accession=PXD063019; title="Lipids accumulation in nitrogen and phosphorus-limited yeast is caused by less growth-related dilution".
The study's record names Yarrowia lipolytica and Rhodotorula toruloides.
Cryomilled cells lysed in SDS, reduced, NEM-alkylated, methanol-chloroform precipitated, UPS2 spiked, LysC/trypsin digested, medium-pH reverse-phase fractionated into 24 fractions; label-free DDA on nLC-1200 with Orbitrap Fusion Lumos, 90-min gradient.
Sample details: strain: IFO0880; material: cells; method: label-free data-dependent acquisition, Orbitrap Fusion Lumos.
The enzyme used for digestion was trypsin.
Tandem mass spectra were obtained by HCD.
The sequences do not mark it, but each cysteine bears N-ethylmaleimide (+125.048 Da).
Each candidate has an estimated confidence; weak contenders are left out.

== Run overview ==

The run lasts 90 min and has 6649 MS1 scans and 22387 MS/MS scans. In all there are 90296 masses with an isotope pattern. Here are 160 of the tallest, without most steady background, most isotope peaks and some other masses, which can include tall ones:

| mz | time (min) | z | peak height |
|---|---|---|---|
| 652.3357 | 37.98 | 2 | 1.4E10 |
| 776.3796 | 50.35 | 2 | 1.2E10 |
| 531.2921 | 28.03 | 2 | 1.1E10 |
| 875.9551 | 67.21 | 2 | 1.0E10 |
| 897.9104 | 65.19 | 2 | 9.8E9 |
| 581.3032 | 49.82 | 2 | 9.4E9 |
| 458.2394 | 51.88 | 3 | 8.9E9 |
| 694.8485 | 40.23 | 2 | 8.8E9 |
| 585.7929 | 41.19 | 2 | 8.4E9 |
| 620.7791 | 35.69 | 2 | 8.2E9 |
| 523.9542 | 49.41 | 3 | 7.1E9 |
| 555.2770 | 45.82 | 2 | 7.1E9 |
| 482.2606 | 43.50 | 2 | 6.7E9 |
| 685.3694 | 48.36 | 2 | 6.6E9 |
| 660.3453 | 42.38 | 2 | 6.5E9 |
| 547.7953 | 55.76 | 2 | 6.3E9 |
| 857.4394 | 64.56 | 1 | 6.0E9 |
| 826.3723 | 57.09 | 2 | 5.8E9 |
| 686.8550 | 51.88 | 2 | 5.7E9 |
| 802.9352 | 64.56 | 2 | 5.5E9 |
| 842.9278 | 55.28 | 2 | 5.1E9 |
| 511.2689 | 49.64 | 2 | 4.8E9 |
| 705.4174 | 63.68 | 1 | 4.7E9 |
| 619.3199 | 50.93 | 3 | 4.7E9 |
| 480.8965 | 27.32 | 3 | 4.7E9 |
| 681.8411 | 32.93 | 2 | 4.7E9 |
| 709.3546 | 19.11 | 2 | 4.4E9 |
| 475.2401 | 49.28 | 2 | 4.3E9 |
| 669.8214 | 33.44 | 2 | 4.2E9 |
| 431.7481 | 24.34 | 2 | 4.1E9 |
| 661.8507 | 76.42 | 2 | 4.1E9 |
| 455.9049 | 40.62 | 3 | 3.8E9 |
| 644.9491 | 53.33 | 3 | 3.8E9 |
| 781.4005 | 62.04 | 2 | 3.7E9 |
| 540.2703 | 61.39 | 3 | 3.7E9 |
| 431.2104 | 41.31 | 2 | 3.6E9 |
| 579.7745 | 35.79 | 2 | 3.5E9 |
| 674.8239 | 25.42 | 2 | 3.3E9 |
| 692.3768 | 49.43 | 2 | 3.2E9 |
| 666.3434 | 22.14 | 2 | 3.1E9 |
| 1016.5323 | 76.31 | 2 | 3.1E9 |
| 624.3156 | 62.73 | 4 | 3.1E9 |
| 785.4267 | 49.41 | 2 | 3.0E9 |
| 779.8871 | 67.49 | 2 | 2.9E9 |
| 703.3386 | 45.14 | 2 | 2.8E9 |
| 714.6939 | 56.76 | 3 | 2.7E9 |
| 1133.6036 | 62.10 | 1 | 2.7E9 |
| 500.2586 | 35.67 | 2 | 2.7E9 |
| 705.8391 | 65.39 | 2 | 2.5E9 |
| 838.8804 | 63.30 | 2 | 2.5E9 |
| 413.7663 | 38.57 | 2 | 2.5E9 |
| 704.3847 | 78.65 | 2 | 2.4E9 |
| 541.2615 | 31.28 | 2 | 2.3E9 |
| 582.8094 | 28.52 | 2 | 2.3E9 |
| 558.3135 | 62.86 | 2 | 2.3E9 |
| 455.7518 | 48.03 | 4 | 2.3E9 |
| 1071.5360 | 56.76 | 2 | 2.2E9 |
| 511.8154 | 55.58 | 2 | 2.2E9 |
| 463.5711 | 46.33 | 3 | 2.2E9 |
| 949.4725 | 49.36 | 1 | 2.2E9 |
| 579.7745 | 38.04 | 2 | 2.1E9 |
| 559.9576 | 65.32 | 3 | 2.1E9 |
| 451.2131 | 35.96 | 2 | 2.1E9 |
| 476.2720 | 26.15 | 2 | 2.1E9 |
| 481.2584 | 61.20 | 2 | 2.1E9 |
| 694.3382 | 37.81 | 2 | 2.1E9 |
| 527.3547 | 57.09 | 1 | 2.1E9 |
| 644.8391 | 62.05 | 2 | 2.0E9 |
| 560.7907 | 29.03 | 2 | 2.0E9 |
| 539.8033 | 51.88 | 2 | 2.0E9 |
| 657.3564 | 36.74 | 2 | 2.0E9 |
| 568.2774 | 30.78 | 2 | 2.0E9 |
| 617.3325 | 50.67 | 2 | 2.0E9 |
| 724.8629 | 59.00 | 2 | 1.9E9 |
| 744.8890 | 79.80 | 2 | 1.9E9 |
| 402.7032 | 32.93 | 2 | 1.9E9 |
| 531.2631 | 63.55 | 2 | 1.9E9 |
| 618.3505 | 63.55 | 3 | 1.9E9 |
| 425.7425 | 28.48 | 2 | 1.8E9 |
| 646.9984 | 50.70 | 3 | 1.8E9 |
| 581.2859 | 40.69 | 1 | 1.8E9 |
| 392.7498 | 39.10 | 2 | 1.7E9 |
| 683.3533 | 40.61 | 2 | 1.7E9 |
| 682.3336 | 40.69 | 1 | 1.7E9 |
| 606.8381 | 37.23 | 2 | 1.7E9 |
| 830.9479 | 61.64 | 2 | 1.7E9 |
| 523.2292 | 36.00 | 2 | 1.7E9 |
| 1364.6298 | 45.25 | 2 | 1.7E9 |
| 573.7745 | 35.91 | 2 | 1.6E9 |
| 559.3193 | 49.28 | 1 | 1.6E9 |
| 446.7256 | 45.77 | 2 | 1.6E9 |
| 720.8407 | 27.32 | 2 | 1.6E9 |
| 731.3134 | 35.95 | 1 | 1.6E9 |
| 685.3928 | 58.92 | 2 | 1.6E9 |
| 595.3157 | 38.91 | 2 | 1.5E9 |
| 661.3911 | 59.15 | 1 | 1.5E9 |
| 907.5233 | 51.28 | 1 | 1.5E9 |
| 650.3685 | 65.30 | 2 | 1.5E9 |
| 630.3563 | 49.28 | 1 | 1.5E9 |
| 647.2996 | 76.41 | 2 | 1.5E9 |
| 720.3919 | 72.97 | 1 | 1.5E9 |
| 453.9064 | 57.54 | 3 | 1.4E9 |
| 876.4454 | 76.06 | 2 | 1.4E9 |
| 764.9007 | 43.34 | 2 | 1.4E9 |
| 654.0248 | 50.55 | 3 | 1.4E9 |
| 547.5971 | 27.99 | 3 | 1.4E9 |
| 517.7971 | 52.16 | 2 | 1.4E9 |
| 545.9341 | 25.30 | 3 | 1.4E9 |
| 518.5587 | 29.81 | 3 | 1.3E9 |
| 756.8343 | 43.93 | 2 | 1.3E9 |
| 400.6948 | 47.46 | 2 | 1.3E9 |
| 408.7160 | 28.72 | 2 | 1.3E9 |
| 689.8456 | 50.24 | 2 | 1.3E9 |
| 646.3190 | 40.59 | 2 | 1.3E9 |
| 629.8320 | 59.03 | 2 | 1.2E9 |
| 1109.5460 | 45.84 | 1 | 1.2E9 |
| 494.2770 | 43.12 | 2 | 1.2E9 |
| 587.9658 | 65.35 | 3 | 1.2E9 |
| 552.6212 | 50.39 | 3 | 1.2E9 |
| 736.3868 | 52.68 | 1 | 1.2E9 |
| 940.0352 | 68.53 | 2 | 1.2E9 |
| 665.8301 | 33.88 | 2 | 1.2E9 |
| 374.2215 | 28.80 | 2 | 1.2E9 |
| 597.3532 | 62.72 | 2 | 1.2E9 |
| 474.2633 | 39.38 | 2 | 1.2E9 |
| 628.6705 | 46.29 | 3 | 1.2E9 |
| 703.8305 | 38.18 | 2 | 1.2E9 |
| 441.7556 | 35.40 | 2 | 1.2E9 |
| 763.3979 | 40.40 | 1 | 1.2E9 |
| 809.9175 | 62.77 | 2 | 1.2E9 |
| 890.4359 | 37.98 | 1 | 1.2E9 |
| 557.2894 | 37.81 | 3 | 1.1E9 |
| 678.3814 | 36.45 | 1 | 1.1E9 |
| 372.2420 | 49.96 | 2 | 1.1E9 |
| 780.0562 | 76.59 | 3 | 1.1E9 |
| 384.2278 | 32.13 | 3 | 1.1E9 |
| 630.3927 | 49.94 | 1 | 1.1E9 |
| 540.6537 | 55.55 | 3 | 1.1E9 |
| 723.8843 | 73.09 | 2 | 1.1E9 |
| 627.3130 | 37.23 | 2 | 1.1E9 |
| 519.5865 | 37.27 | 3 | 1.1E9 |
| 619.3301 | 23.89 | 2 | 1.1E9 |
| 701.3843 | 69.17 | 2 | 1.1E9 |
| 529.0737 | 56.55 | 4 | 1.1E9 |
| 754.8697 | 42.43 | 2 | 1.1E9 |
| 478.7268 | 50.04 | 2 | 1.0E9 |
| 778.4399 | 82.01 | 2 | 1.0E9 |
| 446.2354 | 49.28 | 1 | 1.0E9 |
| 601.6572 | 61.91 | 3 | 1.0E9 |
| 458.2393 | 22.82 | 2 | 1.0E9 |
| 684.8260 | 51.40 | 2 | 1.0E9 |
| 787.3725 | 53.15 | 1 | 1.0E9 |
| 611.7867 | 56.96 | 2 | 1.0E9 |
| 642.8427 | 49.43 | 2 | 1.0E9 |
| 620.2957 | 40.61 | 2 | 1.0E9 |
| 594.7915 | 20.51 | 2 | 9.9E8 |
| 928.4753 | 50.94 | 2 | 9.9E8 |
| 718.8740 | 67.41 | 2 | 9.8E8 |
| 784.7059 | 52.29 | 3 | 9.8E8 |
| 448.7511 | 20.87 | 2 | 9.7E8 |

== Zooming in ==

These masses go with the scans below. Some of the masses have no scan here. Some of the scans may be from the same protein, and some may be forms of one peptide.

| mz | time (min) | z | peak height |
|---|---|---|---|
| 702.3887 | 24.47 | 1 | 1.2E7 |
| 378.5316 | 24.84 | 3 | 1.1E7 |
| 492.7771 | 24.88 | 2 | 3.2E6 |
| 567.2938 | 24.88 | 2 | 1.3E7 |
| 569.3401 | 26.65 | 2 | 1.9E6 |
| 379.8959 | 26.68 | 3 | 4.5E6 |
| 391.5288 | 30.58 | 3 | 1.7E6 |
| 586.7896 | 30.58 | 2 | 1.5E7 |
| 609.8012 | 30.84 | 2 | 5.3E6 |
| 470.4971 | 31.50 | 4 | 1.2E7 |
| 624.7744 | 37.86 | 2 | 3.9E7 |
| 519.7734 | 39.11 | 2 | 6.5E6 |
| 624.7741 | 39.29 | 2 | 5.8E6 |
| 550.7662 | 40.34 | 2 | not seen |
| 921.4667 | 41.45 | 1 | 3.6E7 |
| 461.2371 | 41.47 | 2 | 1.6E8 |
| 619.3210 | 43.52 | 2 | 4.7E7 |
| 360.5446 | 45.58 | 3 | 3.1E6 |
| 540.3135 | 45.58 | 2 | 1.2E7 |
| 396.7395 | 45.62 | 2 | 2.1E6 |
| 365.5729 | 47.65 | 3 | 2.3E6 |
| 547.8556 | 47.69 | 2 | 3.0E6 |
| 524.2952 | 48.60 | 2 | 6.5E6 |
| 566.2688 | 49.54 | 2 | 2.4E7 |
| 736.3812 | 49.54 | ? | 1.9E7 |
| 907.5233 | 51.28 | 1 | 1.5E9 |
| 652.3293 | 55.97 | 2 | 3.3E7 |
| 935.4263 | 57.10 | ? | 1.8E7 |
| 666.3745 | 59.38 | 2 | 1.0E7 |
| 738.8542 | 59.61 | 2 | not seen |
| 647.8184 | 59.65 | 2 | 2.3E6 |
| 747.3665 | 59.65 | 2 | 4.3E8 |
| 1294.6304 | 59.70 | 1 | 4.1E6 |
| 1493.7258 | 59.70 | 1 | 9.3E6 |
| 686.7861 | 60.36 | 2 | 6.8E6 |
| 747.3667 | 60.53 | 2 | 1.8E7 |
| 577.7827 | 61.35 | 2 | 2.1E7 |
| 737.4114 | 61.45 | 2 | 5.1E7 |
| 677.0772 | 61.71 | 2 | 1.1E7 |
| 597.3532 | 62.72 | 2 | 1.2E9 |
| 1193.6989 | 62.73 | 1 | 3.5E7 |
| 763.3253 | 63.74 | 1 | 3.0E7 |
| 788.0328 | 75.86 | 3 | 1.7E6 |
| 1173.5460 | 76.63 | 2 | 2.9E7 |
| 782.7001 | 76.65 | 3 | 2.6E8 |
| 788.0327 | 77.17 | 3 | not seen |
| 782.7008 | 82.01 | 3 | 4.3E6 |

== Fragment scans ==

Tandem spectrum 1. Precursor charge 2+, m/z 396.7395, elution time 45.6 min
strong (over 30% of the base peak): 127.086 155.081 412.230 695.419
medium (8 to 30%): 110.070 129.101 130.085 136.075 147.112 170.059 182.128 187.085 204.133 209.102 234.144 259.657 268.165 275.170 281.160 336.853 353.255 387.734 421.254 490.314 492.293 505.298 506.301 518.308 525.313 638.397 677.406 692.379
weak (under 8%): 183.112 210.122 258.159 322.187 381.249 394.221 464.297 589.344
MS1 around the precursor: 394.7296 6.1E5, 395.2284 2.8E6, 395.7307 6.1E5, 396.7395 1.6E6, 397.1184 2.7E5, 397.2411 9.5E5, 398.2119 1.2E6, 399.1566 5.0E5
Shortlist: {"PGLLHAGK": "99%"}
From: ERCC4 domain-containing protein (FGENESH: predicted gene_10.314, A0A0K3CQY3)
What each peak is: {"y1": 147.112, "y2": 204.133, "y3": 275.170, "y4": 412.230, "y5": 525.313, "y6": 638.397, "y7": 695.419, "b2": 155.081, "b3": 268.165, "b4": 381.249, "b5": 518.308, "b5²⁺": 259.657, "b6": 589.344, "y1-H2O": 129.101, "y1-NH3": 130.085, "y4-H2O": 394.221, "a2": 127.086, "a4": 353.255, "a5": 490.314, "precursor-H2O²⁺": 387.734, "int. HA": 209.102, "int. LHA": 322.187, "int. GLLH": 421.254, "Imm-H": 110.070}

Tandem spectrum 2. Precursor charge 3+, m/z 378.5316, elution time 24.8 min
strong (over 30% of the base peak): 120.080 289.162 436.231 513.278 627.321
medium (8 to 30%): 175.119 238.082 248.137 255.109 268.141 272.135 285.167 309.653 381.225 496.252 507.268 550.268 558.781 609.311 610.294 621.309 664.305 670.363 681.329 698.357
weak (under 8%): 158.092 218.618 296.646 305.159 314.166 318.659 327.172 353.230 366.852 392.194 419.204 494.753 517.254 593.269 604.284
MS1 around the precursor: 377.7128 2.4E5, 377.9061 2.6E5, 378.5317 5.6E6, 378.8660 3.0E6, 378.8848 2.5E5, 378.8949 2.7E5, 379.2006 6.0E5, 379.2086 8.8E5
Shortlist: {"QRIDNAFNR": "99%"}
From: BY PROTMAP: gi|472587189|gb|EMS24688.1| plasma membrane SNARE protein [Rhodosporidium toruloides NP11] gi|647394624|emb|CDR35856.1| RHTO0S01e08702g1_1 [Rhodosporidium toruloides] (FGENESH: predicted gene_2.488, A0A0K3C999)
What each peak is: {"y1": 175.119, "y2": 289.162, "y3": 436.231, "y3²⁺": 218.618, "y4": 507.268, "y5": 621.309, "b2": 285.167, "b4": 513.278, "b5": 627.321, "b5²⁺": 314.166, "b6": 698.357, "y1-NH3": 158.092, "y2-NH3": 272.135, "y3-NH3": 419.204, "y5-NH3": 604.284, "y8-NH3²⁺": 494.753, "b2-NH3": 268.141, "b3-NH3": 381.225, "b4-NH3": 496.252, "b4-H2O²⁺": 248.137, "b5-H2O": 609.311, "b5-NH3": 610.294, "b5-H2O²⁺": 305.159, "b6-NH3": 681.329, "a6": 670.363, "Imm-F": 120.080}

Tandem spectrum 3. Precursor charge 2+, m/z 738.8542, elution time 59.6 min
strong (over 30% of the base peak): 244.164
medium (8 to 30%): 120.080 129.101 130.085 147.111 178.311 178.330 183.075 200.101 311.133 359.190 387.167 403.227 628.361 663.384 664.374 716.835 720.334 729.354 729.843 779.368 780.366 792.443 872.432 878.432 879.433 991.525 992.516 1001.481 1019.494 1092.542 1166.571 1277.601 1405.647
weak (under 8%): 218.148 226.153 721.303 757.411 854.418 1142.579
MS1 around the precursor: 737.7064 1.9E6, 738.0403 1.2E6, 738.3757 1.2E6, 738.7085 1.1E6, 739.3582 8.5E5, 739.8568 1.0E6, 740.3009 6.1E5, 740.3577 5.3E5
Shortlist: {"AQQ[-17.0265]FFDEAVVDPK": "85%"}
From: Calnexin (FGENESH: predicted gene_1.472, A0A0K3CBU3)
What each peak is: {"y1": 147.111, "y2": 244.164, "y3": 359.190, "y6": 628.361, "y7": 757.411, "y8": 872.432, "y9": 1019.494, "y10": 1166.571, "y11": 1277.601, "y12": 1405.647, "b2": 200.101, "b3": 311.133, "y1-H2O": 129.101, "y1-NH3": 130.085, "y2-H2O": 226.153, "y8-H2O": 854.418, "y9-H2O": 1001.481, "b2-NH3": 183.075, "precursor-H2O²⁺": 729.843, "Imm-F": 120.080}

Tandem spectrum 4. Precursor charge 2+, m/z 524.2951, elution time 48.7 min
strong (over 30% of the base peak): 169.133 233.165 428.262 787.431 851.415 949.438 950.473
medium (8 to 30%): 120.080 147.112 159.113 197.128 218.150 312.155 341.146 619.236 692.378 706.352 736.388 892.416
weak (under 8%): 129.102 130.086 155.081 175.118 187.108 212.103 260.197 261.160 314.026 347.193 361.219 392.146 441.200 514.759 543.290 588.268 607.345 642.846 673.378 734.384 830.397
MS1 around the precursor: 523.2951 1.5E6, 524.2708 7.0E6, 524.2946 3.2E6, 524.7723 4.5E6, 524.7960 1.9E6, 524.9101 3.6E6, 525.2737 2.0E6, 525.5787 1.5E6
Shortlist: {"FINQVADLK": "80%"}
From: Glutamate dehydrogenase (AAT19DRAFT_12248, A0A2T0AFQ8), if the peptide is right
What each peak is: {"y1": 147.112, "y2": 260.197, "y7": 787.431, "b2": 261.160, "y1-H2O": 129.102, "y1-NH3": 130.086, "a2": 233.165, "Imm-F": 120.080}

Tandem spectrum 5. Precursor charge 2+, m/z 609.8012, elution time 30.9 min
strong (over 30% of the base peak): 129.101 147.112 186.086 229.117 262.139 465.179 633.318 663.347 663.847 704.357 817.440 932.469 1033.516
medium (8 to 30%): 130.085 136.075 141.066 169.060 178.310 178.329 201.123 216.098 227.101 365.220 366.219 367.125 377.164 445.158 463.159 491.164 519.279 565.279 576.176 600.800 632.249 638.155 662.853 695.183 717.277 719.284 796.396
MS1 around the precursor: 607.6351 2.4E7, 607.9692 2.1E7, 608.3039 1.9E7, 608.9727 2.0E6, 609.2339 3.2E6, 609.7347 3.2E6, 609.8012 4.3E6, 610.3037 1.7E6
Shortlist: {"ANTDLANSDGLK": "99%"}
From: Vacuolar protein sorting-associated protein 1 (FGENESH: predicted gene_7.143, A0A0K3CH27)
What each peak is: {"y1": 147.112, "y5": 519.279, "y6": 633.318, "y7": 704.357, "y8": 817.440, "y9": 932.469, "y10": 1033.516, "b2": 186.086, "y1-H2O": 129.101, "y1-NH3": 130.085, "y11-H2O²⁺": 565.279, "b2-NH3": 169.060, "precursor-H2O²⁺": 600.800, "int. DL-CO": 201.123, "int. NT": 216.098, "int. DL": 229.117}

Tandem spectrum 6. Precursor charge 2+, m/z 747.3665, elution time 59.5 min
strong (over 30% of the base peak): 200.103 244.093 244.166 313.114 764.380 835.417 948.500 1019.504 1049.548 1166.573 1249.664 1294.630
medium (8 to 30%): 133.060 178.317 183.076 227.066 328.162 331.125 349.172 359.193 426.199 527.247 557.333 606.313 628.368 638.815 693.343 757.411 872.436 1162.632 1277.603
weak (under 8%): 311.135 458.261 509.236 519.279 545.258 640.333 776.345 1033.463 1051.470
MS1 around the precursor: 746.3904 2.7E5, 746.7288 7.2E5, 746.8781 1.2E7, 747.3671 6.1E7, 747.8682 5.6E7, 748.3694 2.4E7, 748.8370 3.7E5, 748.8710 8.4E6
Compared with scan 3, this peptide measures about 17.02 Da heavier. The peaks in common include that scan's b2, y2, y3, y6, y7, y8, y9 and y10. Shifted by that mass: that scan's b3 to 328.162, y11 to 1294.630.
Shortlist: {"AQQFFDEAVVDPK": "99%"}
From: Calnexin (FGENESH: predicted gene_1.472, A0A0K3CBU3)
What each peak is: {"y2": 244.166, "y3": 359.193, "y4": 458.261, "y5": 557.333, "y6": 628.368, "y7": 757.411, "y8": 872.436, "y9": 1019.504, "y10": 1166.573, "y11": 1294.630, "b2": 200.103, "b3": 328.162, "y11-NH3": 1277.603, "y11-H2O²⁺": 638.815, "b2-NH3": 183.076, "b3-NH3": 311.135}
Further peaks fit a co-eluting peptide: DQSITIAASSGLSDK/2 at m/z 746.88, with b2 244.093, b3 331.125, y3 349.172, y5 519.279, b5 545.258, y6 606.313, y7 693.343, y8 764.380, y9 835.417, y10 948.500, y11 1049.548, y12 1162.632, y13 1249.664

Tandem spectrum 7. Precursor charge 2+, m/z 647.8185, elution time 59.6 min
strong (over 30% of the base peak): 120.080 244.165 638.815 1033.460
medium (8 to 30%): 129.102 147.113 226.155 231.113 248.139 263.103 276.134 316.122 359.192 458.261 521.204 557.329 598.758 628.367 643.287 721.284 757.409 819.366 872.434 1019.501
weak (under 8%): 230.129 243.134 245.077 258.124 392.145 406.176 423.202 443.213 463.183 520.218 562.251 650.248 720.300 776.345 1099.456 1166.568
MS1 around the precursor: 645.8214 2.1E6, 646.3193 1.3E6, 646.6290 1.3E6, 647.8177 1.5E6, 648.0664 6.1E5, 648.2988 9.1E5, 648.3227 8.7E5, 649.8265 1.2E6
Relative to scan 6, this peptide measures about 199.10 Da lighter. The two peak together, so the shorter may have broken off the longer in the ion source. Shared peaks include scan 6's y3, y4, y5, y6, y7, y8, y9 and y10.
Shortlist: {"QFFDEAVVDPK": "99%"}
From: Calnexin (FGENESH: predicted gene_1.472, A0A0K3CBU3)
What each peak is: {"y1": 147.113, "y2": 244.165, "y3": 359.192, "y4": 458.261, "y5": 557.329, "y6": 628.367, "y7": 757.409, "y8": 872.434, "y9": 1019.501, "y10": 1166.568, "b2": 276.134, "b3": 423.202, "y1-H2O": 129.102, "y2-H2O": 226.155, "b2-H2O": 258.124, "b3-NH3": 406.176, "b4-H2O": 520.218, "b4-NH3": 521.204, "b5-NH3": 650.248, "b6-H2O": 720.300, "b6-NH3": 721.284, "b7-H2O": 819.366, "b9-H2O": 1033.460, "a2": 248.139, "precursor-H2O²⁺": 638.815, "int. DE": 245.077, "int. FD": 263.103, "int. FDE": 392.145, "int. FDEA": 463.183, "Imm-F": 120.080}

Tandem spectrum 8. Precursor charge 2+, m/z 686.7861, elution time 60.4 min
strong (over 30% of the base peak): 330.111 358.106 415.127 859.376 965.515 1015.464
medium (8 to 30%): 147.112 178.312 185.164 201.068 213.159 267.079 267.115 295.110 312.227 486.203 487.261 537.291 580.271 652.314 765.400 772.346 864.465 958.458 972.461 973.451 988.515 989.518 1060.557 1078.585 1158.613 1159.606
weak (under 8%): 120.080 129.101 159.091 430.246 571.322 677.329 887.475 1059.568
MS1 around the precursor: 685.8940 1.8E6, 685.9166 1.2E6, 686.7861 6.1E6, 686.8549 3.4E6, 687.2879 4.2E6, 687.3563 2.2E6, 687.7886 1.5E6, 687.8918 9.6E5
Shortlist: {"CEGVSGCGPWK": "99%"}
From: Calnexin (FGENESH: predicted gene_1.472, A0A0K3CBU3)
What each peak is: {"y1": 147.112, "y3": 430.246, "y4": 487.261, "y6": 772.346, "y7": 859.376, "y9": 1015.464, "b2": 358.106, "b3": 415.127, "y1-H2O": 129.101, "a1": 201.068, "a2": 330.111, "Imm-W": 159.091}
Further peaks fit a co-eluting peptide: YMITVIDAPGHR/2 at m/z 686.86, with b2 295.110, y5 537.291, y6 652.314, y7 765.400, y8 864.465, y9 965.515

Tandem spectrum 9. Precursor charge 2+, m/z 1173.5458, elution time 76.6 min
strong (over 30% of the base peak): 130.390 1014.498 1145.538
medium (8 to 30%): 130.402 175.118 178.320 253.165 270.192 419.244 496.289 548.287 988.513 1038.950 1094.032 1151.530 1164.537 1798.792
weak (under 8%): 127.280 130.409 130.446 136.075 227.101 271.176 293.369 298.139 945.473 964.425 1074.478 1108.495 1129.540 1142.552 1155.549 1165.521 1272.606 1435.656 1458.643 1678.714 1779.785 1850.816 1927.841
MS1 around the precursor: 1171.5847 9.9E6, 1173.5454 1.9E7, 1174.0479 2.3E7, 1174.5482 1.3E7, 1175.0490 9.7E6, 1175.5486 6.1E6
Shortlist: {"IRPEATGYGCVYYAEEMIR": "99%"}
From: Glutamate dehydrogenase (AAT19DRAFT_12248, A0A2T0AFQ8)
What each peak is: {"y1": 175.118, "y3": 419.244, "y4": 548.287, "y8": 1074.478, "y11": 1458.643, "y13": 1678.714, "y14": 1779.785, "y15": 1850.816, "y17²⁺": 1038.950, "b2": 270.192, "b4": 496.289, "b9": 945.473, "b11": 1272.606, "b12": 1435.656, "b15": 1798.792, "b16": 1927.841, "b16²⁺": 964.425, "y2-NH3": 271.176, "y9-H2O": 1155.549, "y18-NH3²⁺": 1108.495, "b2-NH3": 253.165, "precursor-H2O²⁺": 1164.537, "int. PEA": 298.139, "Imm-Y": 136.075}

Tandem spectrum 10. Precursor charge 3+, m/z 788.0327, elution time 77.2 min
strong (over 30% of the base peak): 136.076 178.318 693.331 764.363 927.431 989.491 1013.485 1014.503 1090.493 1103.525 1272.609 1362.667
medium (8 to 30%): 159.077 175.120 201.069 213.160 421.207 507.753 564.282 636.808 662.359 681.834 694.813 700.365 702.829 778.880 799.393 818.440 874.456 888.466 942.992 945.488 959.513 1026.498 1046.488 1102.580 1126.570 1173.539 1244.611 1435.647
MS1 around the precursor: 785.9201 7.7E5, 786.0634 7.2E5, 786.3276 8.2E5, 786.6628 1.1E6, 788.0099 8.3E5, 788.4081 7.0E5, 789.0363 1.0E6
Relative to scan 9, the neutral mass is about 16.00 Da heavier. Recurring here: scan 9's b9, b11 and y1. Shifted by that mass: that scan's y4 to 564.282, y8 to 1090.493.
Shortlist: {"IRPEATGYGCVYYAEEM[+15.9949]IR": "99%"}
From: Glutamate dehydrogenase (AAT19DRAFT_12248, A0A2T0AFQ8)
What each peak is: {"y1": 175.120, "y4": 564.282, "y5": 693.331, "y6": 764.363, "y7": 927.431, "y8": 1090.493, "b8": 888.466, "b9": 945.488, "b10": 1173.539, "b11": 1272.609, "b11²⁺": 636.808, "y6-CH4SO": 700.365, "y8-CH4SO": 1026.498, "a11": 1244.611, "int. TG": 159.077, "Imm-Y": 136.076}

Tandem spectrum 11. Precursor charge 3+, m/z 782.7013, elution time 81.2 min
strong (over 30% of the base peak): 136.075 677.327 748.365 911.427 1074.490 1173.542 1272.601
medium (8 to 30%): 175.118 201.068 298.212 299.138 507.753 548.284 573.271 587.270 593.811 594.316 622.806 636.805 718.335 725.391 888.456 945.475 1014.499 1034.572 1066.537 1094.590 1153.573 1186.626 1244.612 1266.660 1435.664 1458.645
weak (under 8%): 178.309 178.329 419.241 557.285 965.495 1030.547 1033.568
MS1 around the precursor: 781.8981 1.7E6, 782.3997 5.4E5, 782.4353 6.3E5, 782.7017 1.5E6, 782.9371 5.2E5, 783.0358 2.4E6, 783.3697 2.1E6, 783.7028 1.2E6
The same neutral mass as scan 9, at another charge, but 5 min later. Recurring here: that scan's b9, b11, b12, y1, y3, y4, y8 and y11.
Shortlist: {"IRPEATGYGCVYYAEEMIR": "99%"}
From: Glutamate dehydrogenase (AAT19DRAFT_12248, A0A2T0AFQ8)
What each peak is: {"y1": 175.118, "y3": 419.241, "y4": 548.284, "y5": 677.327, "y6": 748.365, "y7": 911.427, "y8": 1074.490, "y11": 1458.645, "b7": 725.391, "b8": 888.456, "b9": 945.475, "b10": 1173.542, "b10²⁺": 587.270, "b11": 1272.601, "b11²⁺": 636.805, "b12": 1435.664, "b12²⁺": 718.335, "a11": 1244.612, "Imm-Y": 136.075}

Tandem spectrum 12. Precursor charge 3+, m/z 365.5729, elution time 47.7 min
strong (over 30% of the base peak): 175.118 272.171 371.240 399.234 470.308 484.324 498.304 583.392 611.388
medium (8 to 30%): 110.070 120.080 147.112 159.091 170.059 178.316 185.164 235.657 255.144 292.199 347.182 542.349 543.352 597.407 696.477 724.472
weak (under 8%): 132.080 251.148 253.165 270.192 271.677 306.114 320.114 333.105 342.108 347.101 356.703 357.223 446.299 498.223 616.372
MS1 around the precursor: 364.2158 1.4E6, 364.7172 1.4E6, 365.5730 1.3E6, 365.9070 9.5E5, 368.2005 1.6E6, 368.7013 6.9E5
Shortlist: {"LREVIIVPR": "99%"}
From: ERCC4 domain-containing protein (FGENESH: predicted gene_10.314, A0A0K3CQY3)
What each peak is: {"y1": 175.118, "y2": 272.171, "y3": 371.240, "y4": 484.324, "y5": 597.407, "y6": 696.477, "b2": 270.192, "b3": 399.234, "b4": 498.304, "b5": 611.388, "b6": 724.472, "y2-NH3": 255.144, "b2-NH3": 253.165, "a4": 470.308, "a5": 583.392}

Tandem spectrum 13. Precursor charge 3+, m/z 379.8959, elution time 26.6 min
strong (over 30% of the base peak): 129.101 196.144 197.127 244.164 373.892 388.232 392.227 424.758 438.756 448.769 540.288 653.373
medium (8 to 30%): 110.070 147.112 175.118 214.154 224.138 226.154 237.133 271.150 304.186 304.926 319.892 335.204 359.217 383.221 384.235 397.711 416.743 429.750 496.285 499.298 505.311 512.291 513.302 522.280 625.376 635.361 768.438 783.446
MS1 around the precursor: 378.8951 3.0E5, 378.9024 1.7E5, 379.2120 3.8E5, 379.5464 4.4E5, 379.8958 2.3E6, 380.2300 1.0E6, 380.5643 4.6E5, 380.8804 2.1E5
Shortlist: {"QLINRPATPK": "99%"}
From: Vacuolar protein sorting-associated protein 1 (FGENESH: predicted gene_7.143, A0A0K3CH27)
What each peak is: {"y1": 147.112, "y2": 244.164, "y5": 513.302, "y6²⁺": 335.204, "y7": 783.446, "y7²⁺": 392.227, "y8²⁺": 448.769, "y9²⁺": 505.311, "b5": 625.376, "b9²⁺": 496.285, "y1-H2O": 129.101, "y2-H2O": 226.154, "y7-H2O²⁺": 383.221, "b2-H2O": 224.138, "b5-H2O²⁺": 304.186, "b7-H2O²⁺": 388.232, "b8-H2O²⁺": 438.756, "a2": 214.154, "precursor-H2O³⁺": 373.892, "int. NR": 271.150, "int. INR": 384.235}

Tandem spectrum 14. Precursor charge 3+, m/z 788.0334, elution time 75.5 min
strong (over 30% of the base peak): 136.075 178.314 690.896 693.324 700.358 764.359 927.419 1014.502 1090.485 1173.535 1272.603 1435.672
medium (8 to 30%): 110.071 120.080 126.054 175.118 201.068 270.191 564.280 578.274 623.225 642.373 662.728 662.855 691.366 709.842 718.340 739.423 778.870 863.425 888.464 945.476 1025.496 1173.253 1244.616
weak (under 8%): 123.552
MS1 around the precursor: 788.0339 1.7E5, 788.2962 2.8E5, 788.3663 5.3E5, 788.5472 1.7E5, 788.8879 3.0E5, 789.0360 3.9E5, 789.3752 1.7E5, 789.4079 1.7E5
Same precursor as scan 10, but 2 min earlier. Recurring here: that scan's b10, b11, y1, y4, y5, y6, y7 and y8.
Shortlist: {"IRPEATGYGCVYYAEEM[+15.9949]IR": "99%"}
From: Glutamate dehydrogenase (AAT19DRAFT_12248, A0A2T0AFQ8)
What each peak is: {"y1": 175.118, "y4": 564.280, "y5": 693.324, "y6": 764.359, "y7": 927.419, "y8": 1090.485, "b2": 270.191, "b8": 888.464, "b9": 945.476, "b10": 1173.535, "b11": 1272.603, "b12": 1435.672, "b12²⁺": 718.340, "y6-CH4SO": 700.358, "y7-CH4SO": 863.425, "b10-H2O²⁺": 578.274, "Imm-Y": 136.075}

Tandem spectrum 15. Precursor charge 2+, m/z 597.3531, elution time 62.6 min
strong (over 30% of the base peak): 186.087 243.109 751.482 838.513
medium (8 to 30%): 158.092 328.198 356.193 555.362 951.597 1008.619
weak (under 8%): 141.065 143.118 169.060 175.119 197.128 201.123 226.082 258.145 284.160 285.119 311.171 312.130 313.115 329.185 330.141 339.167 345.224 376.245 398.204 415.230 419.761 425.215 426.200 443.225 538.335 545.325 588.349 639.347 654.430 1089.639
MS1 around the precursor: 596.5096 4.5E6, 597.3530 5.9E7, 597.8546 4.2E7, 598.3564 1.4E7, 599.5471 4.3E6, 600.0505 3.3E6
Shortlist: {"NAGISPVPIGLR": "99%"}
From: Vacuolar protein sorting-associated protein 1 (FGENESH: predicted gene_7.143, A0A0K3CH27)
What each peak is: {"y1": 175.119, "y3": 345.224, "y5": 555.362, "y6": 654.430, "y7": 751.482, "y7²⁺": 376.245, "y8": 838.513, "y8²⁺": 419.761, "y9": 951.597, "y10": 1008.619, "b2": 186.087, "b3": 243.109, "b4": 356.193, "b5": 443.225, "b7": 639.347, "y3-NH3": 328.198, "y5-NH3": 538.335, "b2-NH3": 169.060, "b3-NH3": 226.082, "b4-NH3": 339.167, "b5-H2O": 425.215, "b5-NH3": 426.200, "a2": 158.092, "a5": 415.230, "precursor-H2O²⁺": 588.349, "int. PV": 197.128, "int. IS": 201.123, "int. GIS": 258.145, "int. SPV": 284.160}

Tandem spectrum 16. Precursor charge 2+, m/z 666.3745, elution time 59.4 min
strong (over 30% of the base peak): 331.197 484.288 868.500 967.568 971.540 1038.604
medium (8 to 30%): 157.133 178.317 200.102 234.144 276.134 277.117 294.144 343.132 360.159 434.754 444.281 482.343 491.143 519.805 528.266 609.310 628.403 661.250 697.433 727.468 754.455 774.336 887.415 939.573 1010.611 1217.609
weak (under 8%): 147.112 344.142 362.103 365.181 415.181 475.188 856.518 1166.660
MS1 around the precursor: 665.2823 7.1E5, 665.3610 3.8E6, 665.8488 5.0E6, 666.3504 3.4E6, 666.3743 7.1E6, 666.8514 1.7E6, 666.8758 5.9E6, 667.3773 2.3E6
Shortlist: {"RVLISGAGNVAQF": "99%"}
From: Glutamate dehydrogenase (AAT19DRAFT_12248, A0A2T0AFQ8)
What each peak is: {"y2": 294.144, "y3": 365.181, "b4": 482.343, "b7": 697.433, "b8": 754.455, "b9": 868.500, "b9²⁺": 434.754, "b10": 967.568, "b10²⁺": 484.288, "b11": 1038.604, "b11²⁺": 519.805, "b12": 1166.660, "y2-H2O": 276.134, "y2-NH3": 277.117, "a10": 939.573, "a11": 1010.611, "int. AQ": 200.102}

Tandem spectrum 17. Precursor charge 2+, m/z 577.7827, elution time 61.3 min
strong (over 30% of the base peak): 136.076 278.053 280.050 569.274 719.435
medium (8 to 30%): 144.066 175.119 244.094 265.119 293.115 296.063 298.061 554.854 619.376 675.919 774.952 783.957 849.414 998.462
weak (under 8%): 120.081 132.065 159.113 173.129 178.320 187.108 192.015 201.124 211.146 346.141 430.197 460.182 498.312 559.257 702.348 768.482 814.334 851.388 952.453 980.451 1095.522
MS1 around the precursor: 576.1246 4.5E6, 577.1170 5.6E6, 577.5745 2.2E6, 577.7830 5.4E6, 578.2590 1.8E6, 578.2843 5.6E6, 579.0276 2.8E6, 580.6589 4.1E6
Shortlist: {"RFCVAFMR": "85%"}
From: Glutamate dehydrogenase (AAT19DRAFT_12248, A0A2T0AFQ8)
What each peak is: {"y1": 175.119, "y6": 851.388, "y7": 998.462, "b5": 702.348, "b6": 849.414, "b7": 980.451, "a7": 952.453, "precursor-NH3²⁺": 569.274, "Imm-F": 120.081}

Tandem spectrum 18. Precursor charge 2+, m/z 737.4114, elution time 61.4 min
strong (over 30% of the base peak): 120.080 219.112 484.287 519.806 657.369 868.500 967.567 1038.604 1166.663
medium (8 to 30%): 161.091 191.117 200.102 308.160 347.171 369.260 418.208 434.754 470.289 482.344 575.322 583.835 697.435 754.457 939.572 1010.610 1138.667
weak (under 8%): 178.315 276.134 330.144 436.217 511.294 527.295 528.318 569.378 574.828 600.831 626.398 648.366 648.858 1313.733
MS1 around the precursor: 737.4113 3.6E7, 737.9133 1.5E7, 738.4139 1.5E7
Compared with scan 16, the neutral mass is about 142.07 Da heavier. The peaks in common include scan 16's b8, b9, b9²⁺, b10, b10²⁺, b11, b11²⁺ and b12. Moved by the same mass: that scan's y2 to 436.217 (y4 here).
Shortlist: {"RVLISGAGNVAQFAA": "99%"}
From: Glutamate dehydrogenase (AAT19DRAFT_12248, A0A2T0AFQ8)
What each peak is: {"y2": 161.091, "y3": 308.160, "y4": 436.217, "b3": 369.260, "b4": 482.344, "b5": 569.378, "b6": 626.398, "b7": 697.435, "b8": 754.457, "b9": 868.500, "b9²⁺": 434.754, "b10": 967.567, "b10²⁺": 484.287, "b11": 1038.604, "b11²⁺": 519.806, "b12": 1166.663, "b12²⁺": 583.835, "b13": 1313.733, "b13²⁺": 657.369, "y4-H2O": 418.208, "b11-NH3²⁺": 511.294, "b12-H2O²⁺": 574.828, "b12-NH3²⁺": 575.322, "b13-H2O²⁺": 648.366, "b13-NH3²⁺": 648.858, "a10": 939.572, "a11": 1010.610, "a12": 1138.667, "int. FA-CO": 191.117, "int. AQ": 200.102, "int. FA": 219.112, "int. QF": 276.134, "int. AQF": 347.171, "Imm-F": 120.080}

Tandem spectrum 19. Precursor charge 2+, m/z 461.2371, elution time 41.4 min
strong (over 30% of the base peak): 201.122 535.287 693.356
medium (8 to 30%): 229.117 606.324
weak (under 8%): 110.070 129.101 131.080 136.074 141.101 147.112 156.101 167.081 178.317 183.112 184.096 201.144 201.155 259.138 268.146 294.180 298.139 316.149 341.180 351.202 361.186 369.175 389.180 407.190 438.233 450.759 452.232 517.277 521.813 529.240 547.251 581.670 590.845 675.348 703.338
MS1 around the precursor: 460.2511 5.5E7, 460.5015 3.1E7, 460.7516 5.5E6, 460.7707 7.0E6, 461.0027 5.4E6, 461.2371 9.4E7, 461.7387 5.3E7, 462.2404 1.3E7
Shortlist: {"DLSAPSGFK": "99%"}
From: Glutamate dehydrogenase (AAT19DRAFT_12248, A0A2T0AFQ8)
What each peak is: {"y1": 147.112, "y2": 294.180, "y3": 351.202, "y4": 438.233, "y5": 535.287, "y5²⁺": 268.146, "y6": 606.324, "y7": 693.356, "b2": 229.117, "b3": 316.149, "y1-H2O": 129.101, "y5-H2O": 517.277, "y5-H2O²⁺": 259.138, "y7-H2O": 675.348, "b3-H2O": 298.139, "b4-H2O": 369.175, "a2": 201.122, "precursor-H2O²⁺": 452.232, "int. PSGF": 389.180}

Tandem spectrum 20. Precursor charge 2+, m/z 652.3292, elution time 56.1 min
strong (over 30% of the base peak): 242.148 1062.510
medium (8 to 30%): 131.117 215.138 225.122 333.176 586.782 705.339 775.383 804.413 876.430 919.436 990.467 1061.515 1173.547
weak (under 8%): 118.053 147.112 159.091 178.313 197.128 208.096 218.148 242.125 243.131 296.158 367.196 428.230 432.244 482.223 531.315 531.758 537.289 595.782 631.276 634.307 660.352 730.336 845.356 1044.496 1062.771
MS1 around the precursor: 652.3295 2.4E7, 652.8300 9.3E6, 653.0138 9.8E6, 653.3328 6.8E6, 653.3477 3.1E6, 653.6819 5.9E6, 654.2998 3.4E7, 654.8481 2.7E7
Shortlist: {"LQWTDEVVDAK": "99%"}
From: Glutamate dehydrogenase (AAT19DRAFT_12248, A0A2T0AFQ8)
What each peak is: {"y1": 147.112, "y2": 218.148, "y3": 333.176, "y4": 432.244, "y5": 531.315, "y6": 660.352, "y7": 775.383, "y8": 876.430, "y9": 1062.510, "y9²⁺": 531.758, "y10²⁺": 595.782, "b2": 242.148, "b3": 428.230, "y9-H2O": 1044.496, "y10-NH3": 1173.547, "y10-H2O²⁺": 586.782, "b2-NH3": 225.122, "Imm-W": 159.091}

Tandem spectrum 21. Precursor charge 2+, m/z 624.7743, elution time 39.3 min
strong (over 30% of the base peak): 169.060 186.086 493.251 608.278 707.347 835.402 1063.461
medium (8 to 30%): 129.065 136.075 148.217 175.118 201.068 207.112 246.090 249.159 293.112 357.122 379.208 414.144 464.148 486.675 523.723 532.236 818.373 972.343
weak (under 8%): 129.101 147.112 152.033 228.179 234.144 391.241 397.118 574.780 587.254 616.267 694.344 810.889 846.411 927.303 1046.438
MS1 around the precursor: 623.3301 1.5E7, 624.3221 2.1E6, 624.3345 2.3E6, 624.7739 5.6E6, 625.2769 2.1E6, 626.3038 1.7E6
Shortlist: {"GQCQVN[+0.9840]NGFR": "80%", "GQCQVNN[+0.9840]GFR": "20%"}
The peaks do not settle the modification site.
From: Glutamate dehydrogenase (AAT19DRAFT_12248, A0A2T0AFQ8)
What each peak is (best match): {"y1": 175.118, "y3": 379.208, "y4": 493.251, "y5": 608.278, "y6": 707.347, "y7": 835.402, "y8": 1063.461, "y8²⁺": 532.236, "b2": 186.086, "b3": 414.144, "y7-NH3": 818.373, "y8-NH3": 1046.438, "y8-NH3²⁺": 523.723, "b2-NH3": 169.060, "b3-NH3": 397.118, "precursor-NH3²⁺": 616.267, "int. QC": 357.122}

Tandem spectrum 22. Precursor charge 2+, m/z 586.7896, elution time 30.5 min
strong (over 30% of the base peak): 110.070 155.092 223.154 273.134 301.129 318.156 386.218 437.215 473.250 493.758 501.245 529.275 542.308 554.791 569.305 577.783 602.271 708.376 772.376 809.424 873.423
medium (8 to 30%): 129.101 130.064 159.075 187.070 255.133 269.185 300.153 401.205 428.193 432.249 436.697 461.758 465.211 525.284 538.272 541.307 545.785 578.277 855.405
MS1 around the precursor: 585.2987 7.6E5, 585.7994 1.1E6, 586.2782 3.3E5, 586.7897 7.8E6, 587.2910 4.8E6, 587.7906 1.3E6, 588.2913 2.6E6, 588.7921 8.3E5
Shortlist: {"N[+0.9840]ALTGLHM[+15.9949]GGGK": "98%"}
From: Glutamate dehydrogenase (AAT19DRAFT_12248, A0A2T0AFQ8)
What each peak is: {"y5": 465.211, "y6": 602.271, "y8": 772.376, "y9": 873.423, "y9²⁺": 437.215, "y10²⁺": 493.758, "y11²⁺": 529.275, "b2": 187.070, "b3": 300.153, "b4": 401.205, "b7": 708.376, "b8": 855.405, "y1-H2O": 129.101, "y6-CH4SO": 538.272, "y9-CH4SO": 809.424, "y10-CH4SO²⁺": 461.758, "a2": 159.075, "precursor-CH4SO²⁺": 554.791, "precursor-H2O²⁺": 577.783, "precursor-NH3²⁺": 578.277, "Imm-H": 110.070}

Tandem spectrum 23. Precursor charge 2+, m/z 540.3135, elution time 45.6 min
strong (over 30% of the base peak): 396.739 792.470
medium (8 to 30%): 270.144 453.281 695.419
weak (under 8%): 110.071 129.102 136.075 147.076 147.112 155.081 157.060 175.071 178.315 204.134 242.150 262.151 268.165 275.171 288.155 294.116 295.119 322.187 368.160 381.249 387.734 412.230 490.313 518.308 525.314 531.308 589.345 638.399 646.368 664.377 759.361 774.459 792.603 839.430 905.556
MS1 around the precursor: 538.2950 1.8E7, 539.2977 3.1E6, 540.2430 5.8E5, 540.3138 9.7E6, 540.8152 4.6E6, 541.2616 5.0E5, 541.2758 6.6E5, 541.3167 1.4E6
Relative to scan 1, this peptide measures about 287.15 Da heavier. Recurring here: that scan's y1, y2, y3, y4, y5, y6 and y7.
Shortlist: {"SSLPGLLHAGK": "99%"}
From: ERCC4 domain-containing protein (FGENESH: predicted gene_10.314, A0A0K3CQY3)
What each peak is: {"y1": 147.112, "y2": 204.134, "y3": 275.171, "y4": 412.230, "y5": 525.314, "y6": 638.399, "y7": 695.419, "y8": 792.470, "y8²⁺": 396.739, "y9": 905.556, "y9²⁺": 453.281, "b2": 175.071, "b3": 288.155, "y1-H2O": 129.102, "b2-H2O": 157.060, "b3-H2O": 270.144, "a2": 147.076, "precursor-H2O²⁺": 531.308, "int. PG": 155.081, "int. LPG": 268.165, "int. LHA": 322.187, "int. LPGL": 381.249, "int. PGLLH": 518.308, "int. PGLLHA": 589.345, "Imm-H": 110.071}

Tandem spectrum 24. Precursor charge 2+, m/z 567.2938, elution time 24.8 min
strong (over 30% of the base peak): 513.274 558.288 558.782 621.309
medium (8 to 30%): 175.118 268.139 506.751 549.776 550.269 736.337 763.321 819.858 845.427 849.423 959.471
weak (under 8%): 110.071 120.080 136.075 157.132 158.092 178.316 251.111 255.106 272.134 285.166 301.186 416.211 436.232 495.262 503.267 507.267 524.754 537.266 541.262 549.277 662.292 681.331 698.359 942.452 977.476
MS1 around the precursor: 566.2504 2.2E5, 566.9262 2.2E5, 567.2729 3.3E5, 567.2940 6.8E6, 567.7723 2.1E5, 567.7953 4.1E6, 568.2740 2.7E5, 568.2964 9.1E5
The same neutral mass as scan 2, in a different charge state and at about the same time. Shared peaks include scan 2's b2, b4, b6, y1, y3, y4 and y5.
Shortlist: {"QRIDNAFNR": "99%"}
From: BY PROTMAP: gi|472587189|gb|EMS24688.1| plasma membrane SNARE protein [Rhodosporidium toruloides NP11] gi|647394624|emb|CDR35856.1| RHTO0S01e08702g1_1 [Rhodosporidium toruloides] (FGENESH: predicted gene_2.488, A0A0K3C999)
What each peak is: {"y1": 175.118, "y3": 436.232, "y4": 507.267, "y5": 621.309, "y6": 736.337, "y7": 849.423, "y8²⁺": 503.267, "b2": 285.166, "b4": 513.274, "b6": 698.359, "b7": 845.427, "b8": 959.471, "y1-NH3": 158.092, "y2-NH3": 272.134, "y7-H2O²⁺": 416.211, "b2-NH3": 268.139, "b4-H2O": 495.262, "b6-NH3": 681.331, "b8-NH3": 942.452, "precursor-H2O²⁺": 558.288, "precursor-NH3²⁺": 558.782, "Imm-F": 120.080}

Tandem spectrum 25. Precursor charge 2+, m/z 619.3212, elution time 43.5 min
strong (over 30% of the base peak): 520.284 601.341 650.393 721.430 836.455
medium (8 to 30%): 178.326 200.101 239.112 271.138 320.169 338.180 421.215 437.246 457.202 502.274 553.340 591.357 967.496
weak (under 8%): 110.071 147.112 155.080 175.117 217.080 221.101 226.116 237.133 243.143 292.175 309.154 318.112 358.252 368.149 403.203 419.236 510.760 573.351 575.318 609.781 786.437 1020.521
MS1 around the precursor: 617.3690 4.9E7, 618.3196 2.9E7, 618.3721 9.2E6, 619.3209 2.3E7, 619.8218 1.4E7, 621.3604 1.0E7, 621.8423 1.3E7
Shortlist: {"GAAAMDAPPPALR": "99%"}
From: Vacuolar protein sorting-associated protein 1 (FGENESH: predicted gene_7.143, A0A0K3CH27)
What each peak is: {"y1": 175.117, "y5": 553.340, "y6": 650.393, "y7": 721.430, "y8": 836.455, "y9": 967.496, "b3": 200.101, "b4": 271.138, "y10-H2O": 1020.521, "y10-H2O²⁺": 510.760, "a4": 243.143}

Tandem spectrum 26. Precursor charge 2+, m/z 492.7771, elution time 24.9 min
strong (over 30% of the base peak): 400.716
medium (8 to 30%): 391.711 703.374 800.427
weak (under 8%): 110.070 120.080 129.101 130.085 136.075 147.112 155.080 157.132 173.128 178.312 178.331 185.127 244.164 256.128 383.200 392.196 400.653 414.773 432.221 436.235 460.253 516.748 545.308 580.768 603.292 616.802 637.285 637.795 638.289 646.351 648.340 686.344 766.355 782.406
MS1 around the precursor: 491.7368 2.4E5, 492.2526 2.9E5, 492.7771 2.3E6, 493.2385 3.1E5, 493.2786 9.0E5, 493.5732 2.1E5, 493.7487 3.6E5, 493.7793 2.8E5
Shortlist: {"LAPGTLNNGK": "99%"}
From: Vacuolar protein sorting-associated protein 1 (FGENESH: predicted gene_7.143, A0A0K3CH27)
What each peak is: {"y1": 147.112, "y4": 432.221, "y5": 545.308, "y6": 646.351, "y7": 703.374, "y8": 800.427, "y8²⁺": 400.716, "y9²⁺": 436.235, "b2": 185.127, "y1-H2O": 129.101, "y1-NH3": 130.085, "y7-NH3": 686.344, "y8-H2O²⁺": 391.711, "a2": 157.132, "int. PG": 155.080, "int. PGT": 256.128}

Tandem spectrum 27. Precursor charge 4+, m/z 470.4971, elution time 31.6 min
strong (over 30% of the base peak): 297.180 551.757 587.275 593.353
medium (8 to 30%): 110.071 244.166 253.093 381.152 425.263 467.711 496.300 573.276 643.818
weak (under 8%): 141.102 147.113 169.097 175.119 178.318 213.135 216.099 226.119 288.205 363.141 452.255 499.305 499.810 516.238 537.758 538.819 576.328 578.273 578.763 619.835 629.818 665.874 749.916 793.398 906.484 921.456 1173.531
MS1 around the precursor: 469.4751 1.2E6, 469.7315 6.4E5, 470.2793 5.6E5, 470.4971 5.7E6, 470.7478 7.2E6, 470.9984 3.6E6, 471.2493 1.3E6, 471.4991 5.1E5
Shortlist: {"HDQPAGGRDPAALPAHLR": "99%"}
From: non-specific serine/threonine protein kinase (FGENESH: predicted gene_6.197, A0A0K3CCE8)
What each peak is: {"y1": 175.119, "y2": 288.205, "y3": 425.263, "y3²⁺": 213.135, "y4": 496.300, "y5": 593.353, "y5²⁺": 297.180, "y13²⁺": 665.874, "y15²⁺": 749.916, "b2": 253.093, "b3": 381.152, "b9²⁺": 467.711, "b10²⁺": 516.238, "b11²⁺": 551.757, "b12²⁺": 587.275, "b13²⁺": 643.818, "y5-NH3": 576.328, "b3-H2O": 363.141, "b12-H2O²⁺": 578.273, "b12-NH3²⁺": 578.763, "int. PA-CO": 141.102, "int. PA": 169.097, "int. QP": 226.119, "Imm-H": 110.071}

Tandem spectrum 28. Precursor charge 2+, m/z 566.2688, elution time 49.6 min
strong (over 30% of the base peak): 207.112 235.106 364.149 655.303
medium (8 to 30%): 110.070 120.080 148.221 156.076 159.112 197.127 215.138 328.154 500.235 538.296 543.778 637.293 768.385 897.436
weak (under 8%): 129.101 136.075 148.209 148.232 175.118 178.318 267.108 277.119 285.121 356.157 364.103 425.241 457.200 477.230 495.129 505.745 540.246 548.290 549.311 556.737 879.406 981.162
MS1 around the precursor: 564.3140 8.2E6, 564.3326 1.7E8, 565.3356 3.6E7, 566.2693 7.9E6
Shortlist: no reliable match

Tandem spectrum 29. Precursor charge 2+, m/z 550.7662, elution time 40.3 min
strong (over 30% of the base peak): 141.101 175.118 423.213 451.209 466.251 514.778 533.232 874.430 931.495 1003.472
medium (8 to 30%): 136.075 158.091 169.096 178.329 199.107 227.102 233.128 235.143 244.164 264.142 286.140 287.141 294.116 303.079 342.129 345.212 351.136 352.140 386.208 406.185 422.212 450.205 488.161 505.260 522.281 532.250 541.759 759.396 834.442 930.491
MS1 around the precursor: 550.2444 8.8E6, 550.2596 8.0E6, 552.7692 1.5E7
Shortlist: {"PEDWVETPK": "98%"}
From: Calnexin (FGENESH: predicted gene_1.472, A0A0K3CBU3)
What each peak is: {"y2": 244.164, "y3": 345.212, "y6": 759.396, "y7": 874.430, "y8": 1003.472, "b2": 227.102, "b3": 342.129, "a2": 199.107, "precursor-H2O²⁺": 541.759}

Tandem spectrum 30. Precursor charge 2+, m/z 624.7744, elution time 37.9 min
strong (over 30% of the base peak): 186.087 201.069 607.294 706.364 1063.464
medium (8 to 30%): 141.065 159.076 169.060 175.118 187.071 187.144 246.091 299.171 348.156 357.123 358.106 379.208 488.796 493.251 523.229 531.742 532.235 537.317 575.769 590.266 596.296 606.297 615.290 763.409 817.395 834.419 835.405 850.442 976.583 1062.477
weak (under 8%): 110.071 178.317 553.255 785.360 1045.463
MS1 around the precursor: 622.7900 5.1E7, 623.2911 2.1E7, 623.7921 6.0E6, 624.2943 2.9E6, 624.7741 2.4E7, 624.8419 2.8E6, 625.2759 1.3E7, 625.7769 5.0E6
Shortlist: {"GQCQ[+0.9840]VNNGFR": "80%", "GQ[+0.9840]CQVNNGFR": "15%"}
The peaks do not settle the modification site.
From: Glutamate dehydrogenase (AAT19DRAFT_12248, A0A2T0AFQ8)
What each peak is (best match): {"y1": 175.118, "y3": 379.208, "y4": 493.251, "y5": 607.294, "y6": 706.364, "y7": 835.405, "y8": 1063.464, "y8²⁺": 532.235, "b2": 186.087, "y5-NH3": 590.266, "b2-NH3": 169.060, "int. QC": 357.123, "int. CQ[+0.9840]": 358.106}

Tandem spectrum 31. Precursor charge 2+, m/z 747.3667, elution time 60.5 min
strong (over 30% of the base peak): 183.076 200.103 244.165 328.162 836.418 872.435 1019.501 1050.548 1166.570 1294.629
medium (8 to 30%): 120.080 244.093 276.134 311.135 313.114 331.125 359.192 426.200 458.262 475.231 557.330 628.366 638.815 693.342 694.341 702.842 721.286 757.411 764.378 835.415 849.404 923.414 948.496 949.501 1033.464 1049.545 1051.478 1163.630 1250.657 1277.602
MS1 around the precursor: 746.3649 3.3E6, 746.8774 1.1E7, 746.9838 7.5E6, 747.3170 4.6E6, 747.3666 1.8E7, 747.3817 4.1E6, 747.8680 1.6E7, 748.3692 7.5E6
Same precursor as scan 6. The peaks in common include scan 6's y4, y5, y6, y7, y8, y9, y10 and y11.
Shortlist: {"AQQFFDEAVVDPK": "99%"}
From: Calnexin (FGENESH: predicted gene_1.472, A0A0K3CBU3)
What each peak is: {"y2": 244.165, "y3": 359.192, "y4": 458.262, "y5": 557.330, "y6": 628.366, "y7": 757.411, "y8": 872.435, "y9": 1019.501, "y10": 1166.570, "y11": 1294.629, "b2": 200.103, "b3": 328.162, "b4": 475.231, "y11-NH3": 1277.602, "y11-H2O²⁺": 638.815, "y12-H2O²⁺": 702.842, "b2-NH3": 183.076, "b3-NH3": 311.135, "int. QF": 276.134, "Imm-F": 120.080}
Further peaks fit a co-eluting peptide: DQSITIAASSGLSDK/2 at m/z 746.88, with b2 244.093, b3 331.125, y7 693.342, y8 764.378, y9 835.415, y10 948.496, y11 1049.545

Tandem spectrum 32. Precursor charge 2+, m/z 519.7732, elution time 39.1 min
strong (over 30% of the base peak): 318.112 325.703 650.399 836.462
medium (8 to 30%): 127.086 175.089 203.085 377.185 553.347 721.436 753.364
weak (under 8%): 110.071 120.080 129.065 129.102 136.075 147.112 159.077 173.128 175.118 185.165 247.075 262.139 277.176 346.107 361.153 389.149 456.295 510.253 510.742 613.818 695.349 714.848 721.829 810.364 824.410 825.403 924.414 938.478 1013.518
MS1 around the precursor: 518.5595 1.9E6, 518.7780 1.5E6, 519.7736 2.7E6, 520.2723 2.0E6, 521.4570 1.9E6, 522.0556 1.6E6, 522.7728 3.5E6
Relative to scan 25, this peptide measures about 199.10 Da lighter. The peaks in common include that scan's y1, y5, y6, y7 and y8.
Shortlist: {"AMDAPPPALR": "99%"}
From: Vacuolar protein sorting-associated protein 1 (FGENESH: predicted gene_7.143, A0A0K3CH27)
What each peak is: {"y1": 175.118, "y4": 456.295, "y5": 553.347, "y5²⁺": 277.176, "y6": 650.399, "y6²⁺": 325.703, "y7": 721.436, "y8": 836.462, "b2": 203.085, "b3": 318.112, "b4": 389.149, "a2": 175.089, "a4": 361.153, "int. MD": 247.075}

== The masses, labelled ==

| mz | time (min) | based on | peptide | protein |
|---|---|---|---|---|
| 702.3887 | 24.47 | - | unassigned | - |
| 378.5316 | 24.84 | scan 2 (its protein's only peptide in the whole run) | QRIDNAFNR | BY PROTMAP: gi|472587189|gb|EMS24688.1| plasma membrane SNARE protein [Rhodosporidium toruloides NP11] gi|647394624|emb|CDR35856.1| RHTO0S01e08702g1_1 [Rhodosporidium toruloides] (A0A0K3C999) (rests on one peptide) |
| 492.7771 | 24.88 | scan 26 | LAPGTLNNGK | Vacuolar protein sorting-associated protein 1 (A0A0K3CH27) |
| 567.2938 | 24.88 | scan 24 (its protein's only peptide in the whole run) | QRIDNAFNR | BY PROTMAP: gi|472587189|gb|EMS24688.1| plasma membrane SNARE protein [Rhodosporidium toruloides NP11] gi|647394624|emb|CDR35856.1| RHTO0S01e08702g1_1 [Rhodosporidium toruloides] (A0A0K3C999) (rests on one peptide) |
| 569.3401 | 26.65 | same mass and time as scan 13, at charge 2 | QLINRPATPK | Vacuolar protein sorting-associated protein 1 (A0A0K3CH27) |
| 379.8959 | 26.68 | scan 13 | QLINRPATPK | Vacuolar protein sorting-associated protein 1 (A0A0K3CH27) |
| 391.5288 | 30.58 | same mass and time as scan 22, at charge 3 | N[+0.9840]ALTGLHM[+15.9949]GGGK | Glutamate dehydrogenase (A0A2T0AFQ8) |
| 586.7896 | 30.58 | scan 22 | N[+0.9840]ALTGLHM[+15.9949]GGGK | Glutamate dehydrogenase (A0A2T0AFQ8) |
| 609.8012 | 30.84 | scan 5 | ANTDLANSDGLK | Vacuolar protein sorting-associated protein 1 (A0A0K3CH27) |
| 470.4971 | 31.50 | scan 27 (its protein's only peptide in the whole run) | HDQPAGGRDPAALPAHLR | non-specific serine/threonine protein kinase (A0A0K3CCE8) (rests on one peptide) |
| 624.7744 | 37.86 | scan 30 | GQCQ[+0.9840]VNNGFR (site uncertain) | Glutamate dehydrogenase (A0A2T0AFQ8) |
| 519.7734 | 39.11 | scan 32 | AMDAPPPALR | Vacuolar protein sorting-associated protein 1 (A0A0K3CH27) |
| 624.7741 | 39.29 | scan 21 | GQCQVN[+0.9840]NGFR (site uncertain) | Glutamate dehydrogenase (A0A2T0AFQ8) |
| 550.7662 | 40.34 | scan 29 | PEDWVETPK | Calnexin (A0A0K3CBU3) |
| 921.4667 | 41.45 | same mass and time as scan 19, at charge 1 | DLSAPSGFK | Glutamate dehydrogenase (A0A2T0AFQ8) |
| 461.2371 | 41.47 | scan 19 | DLSAPSGFK | Glutamate dehydrogenase (A0A2T0AFQ8) |
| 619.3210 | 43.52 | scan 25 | GAAAMDAPPPALR | Vacuolar protein sorting-associated protein 1 (A0A0K3CH27) |
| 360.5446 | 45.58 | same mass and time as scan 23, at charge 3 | SSLPGLLHAGK | ERCC4 domain-containing protein (A0A0K3CQY3) |
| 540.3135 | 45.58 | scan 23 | SSLPGLLHAGK | ERCC4 domain-containing protein (A0A0K3CQY3) |
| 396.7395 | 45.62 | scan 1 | PGLLHAGK | ERCC4 domain-containing protein (A0A0K3CQY3) |
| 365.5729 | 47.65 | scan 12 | LREVIIVPR | ERCC4 domain-containing protein (A0A0K3CQY3) |
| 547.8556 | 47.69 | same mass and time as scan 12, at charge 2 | LREVIIVPR | ERCC4 domain-containing protein (A0A0K3CQY3) |
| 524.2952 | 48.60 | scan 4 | FINQVADLK (uncertain) | Glutamate dehydrogenase (A0A2T0AFQ8), if the peptide is right |
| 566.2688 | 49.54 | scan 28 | unassigned | - |
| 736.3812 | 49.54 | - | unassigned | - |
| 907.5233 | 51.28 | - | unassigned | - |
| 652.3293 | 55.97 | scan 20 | LQWTDEVVDAK | Glutamate dehydrogenase (A0A2T0AFQ8) |
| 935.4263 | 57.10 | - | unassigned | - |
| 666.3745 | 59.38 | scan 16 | RVLISGAGNVAQF | Glutamate dehydrogenase (A0A2T0AFQ8) |
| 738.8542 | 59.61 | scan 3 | AQQ[-17.0265]FFDEAVVDPK | Calnexin (A0A0K3CBU3) |
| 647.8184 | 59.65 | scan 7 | QFFDEAVVDPK | Calnexin (A0A0K3CBU3) |
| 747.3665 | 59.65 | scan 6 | AQQFFDEAVVDPK | Calnexin (A0A0K3CBU3) |
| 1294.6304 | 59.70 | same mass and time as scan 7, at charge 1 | QFFDEAVVDPK | Calnexin (A0A0K3CBU3) |
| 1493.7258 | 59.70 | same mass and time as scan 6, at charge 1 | AQQFFDEAVVDPK | Calnexin (A0A0K3CBU3) |
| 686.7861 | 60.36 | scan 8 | CEGVSGCGPWK | Calnexin (A0A0K3CBU3) |
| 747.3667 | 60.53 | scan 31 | AQQFFDEAVVDPK | Calnexin (A0A0K3CBU3) |
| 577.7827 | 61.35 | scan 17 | RFCVAFMR | Glutamate dehydrogenase (A0A2T0AFQ8) |
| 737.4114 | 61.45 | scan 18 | RVLISGAGNVAQFAA | Glutamate dehydrogenase (A0A2T0AFQ8) |
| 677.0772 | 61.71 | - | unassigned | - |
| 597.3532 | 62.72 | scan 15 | NAGISPVPIGLR | Vacuolar protein sorting-associated protein 1 (A0A0K3CH27) |
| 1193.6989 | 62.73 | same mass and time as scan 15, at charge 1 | NAGISPVPIGLR | Vacuolar protein sorting-associated protein 1 (A0A0K3CH27) |
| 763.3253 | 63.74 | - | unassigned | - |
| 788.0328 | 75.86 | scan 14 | IRPEATGYGCVYYAEEM[+15.9949]IR | Glutamate dehydrogenase (A0A2T0AFQ8) |
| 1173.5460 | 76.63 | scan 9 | IRPEATGYGCVYYAEEMIR | Glutamate dehydrogenase (A0A2T0AFQ8) |
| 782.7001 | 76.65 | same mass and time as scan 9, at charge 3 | IRPEATGYGCVYYAEEMIR | Glutamate dehydrogenase (A0A2T0AFQ8) |
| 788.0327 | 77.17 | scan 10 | IRPEATGYGCVYYAEEM[+15.9949]IR | Glutamate dehydrogenase (A0A2T0AFQ8) |
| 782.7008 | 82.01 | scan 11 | IRPEATGYGCVYYAEEMIR | Glutamate dehydrogenase (A0A2T0AFQ8) |

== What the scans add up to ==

- Scans 1, 12 and 23: 3 peptides of ERCC4 domain-containing protein (FGENESH: predicted gene_10.314, A0A0K3CQY3). These scans cover residues 219-227 and 837-847 of its 1060 residues.
- Scans 3, 6, 7, 8, 29 and 31: 4 peptides of Calnexin (FGENESH: predicted gene_1.472, A0A0K3CBU3). These scans cover residues 245-253, 321-331 and 465-477 of its 582 residues.
- Scans 5, 13, 15, 25, 26 and 32: 6 peptides of Vacuolar protein sorting-associated protein 1 (FGENESH: predicted gene_7.143, A0A0K3CH27). These scans cover residues 69-78, 134-145, 199-210, 549-558 and 590-602 of its 702 residues.
- Scans 9, 10, 11, 14, 16, 17, 18, 19, 20, 21, 22 and 30: 8 peptides of Glutamate dehydrogenase (AAT19DRAFT_12248, A0A2T0AFQ8). These scans cover residues 53-62, 98-109, 126-133, 187-205, 216-230, 278-286 and 383-393 of its 444 residues. Scan 4 may belong here too.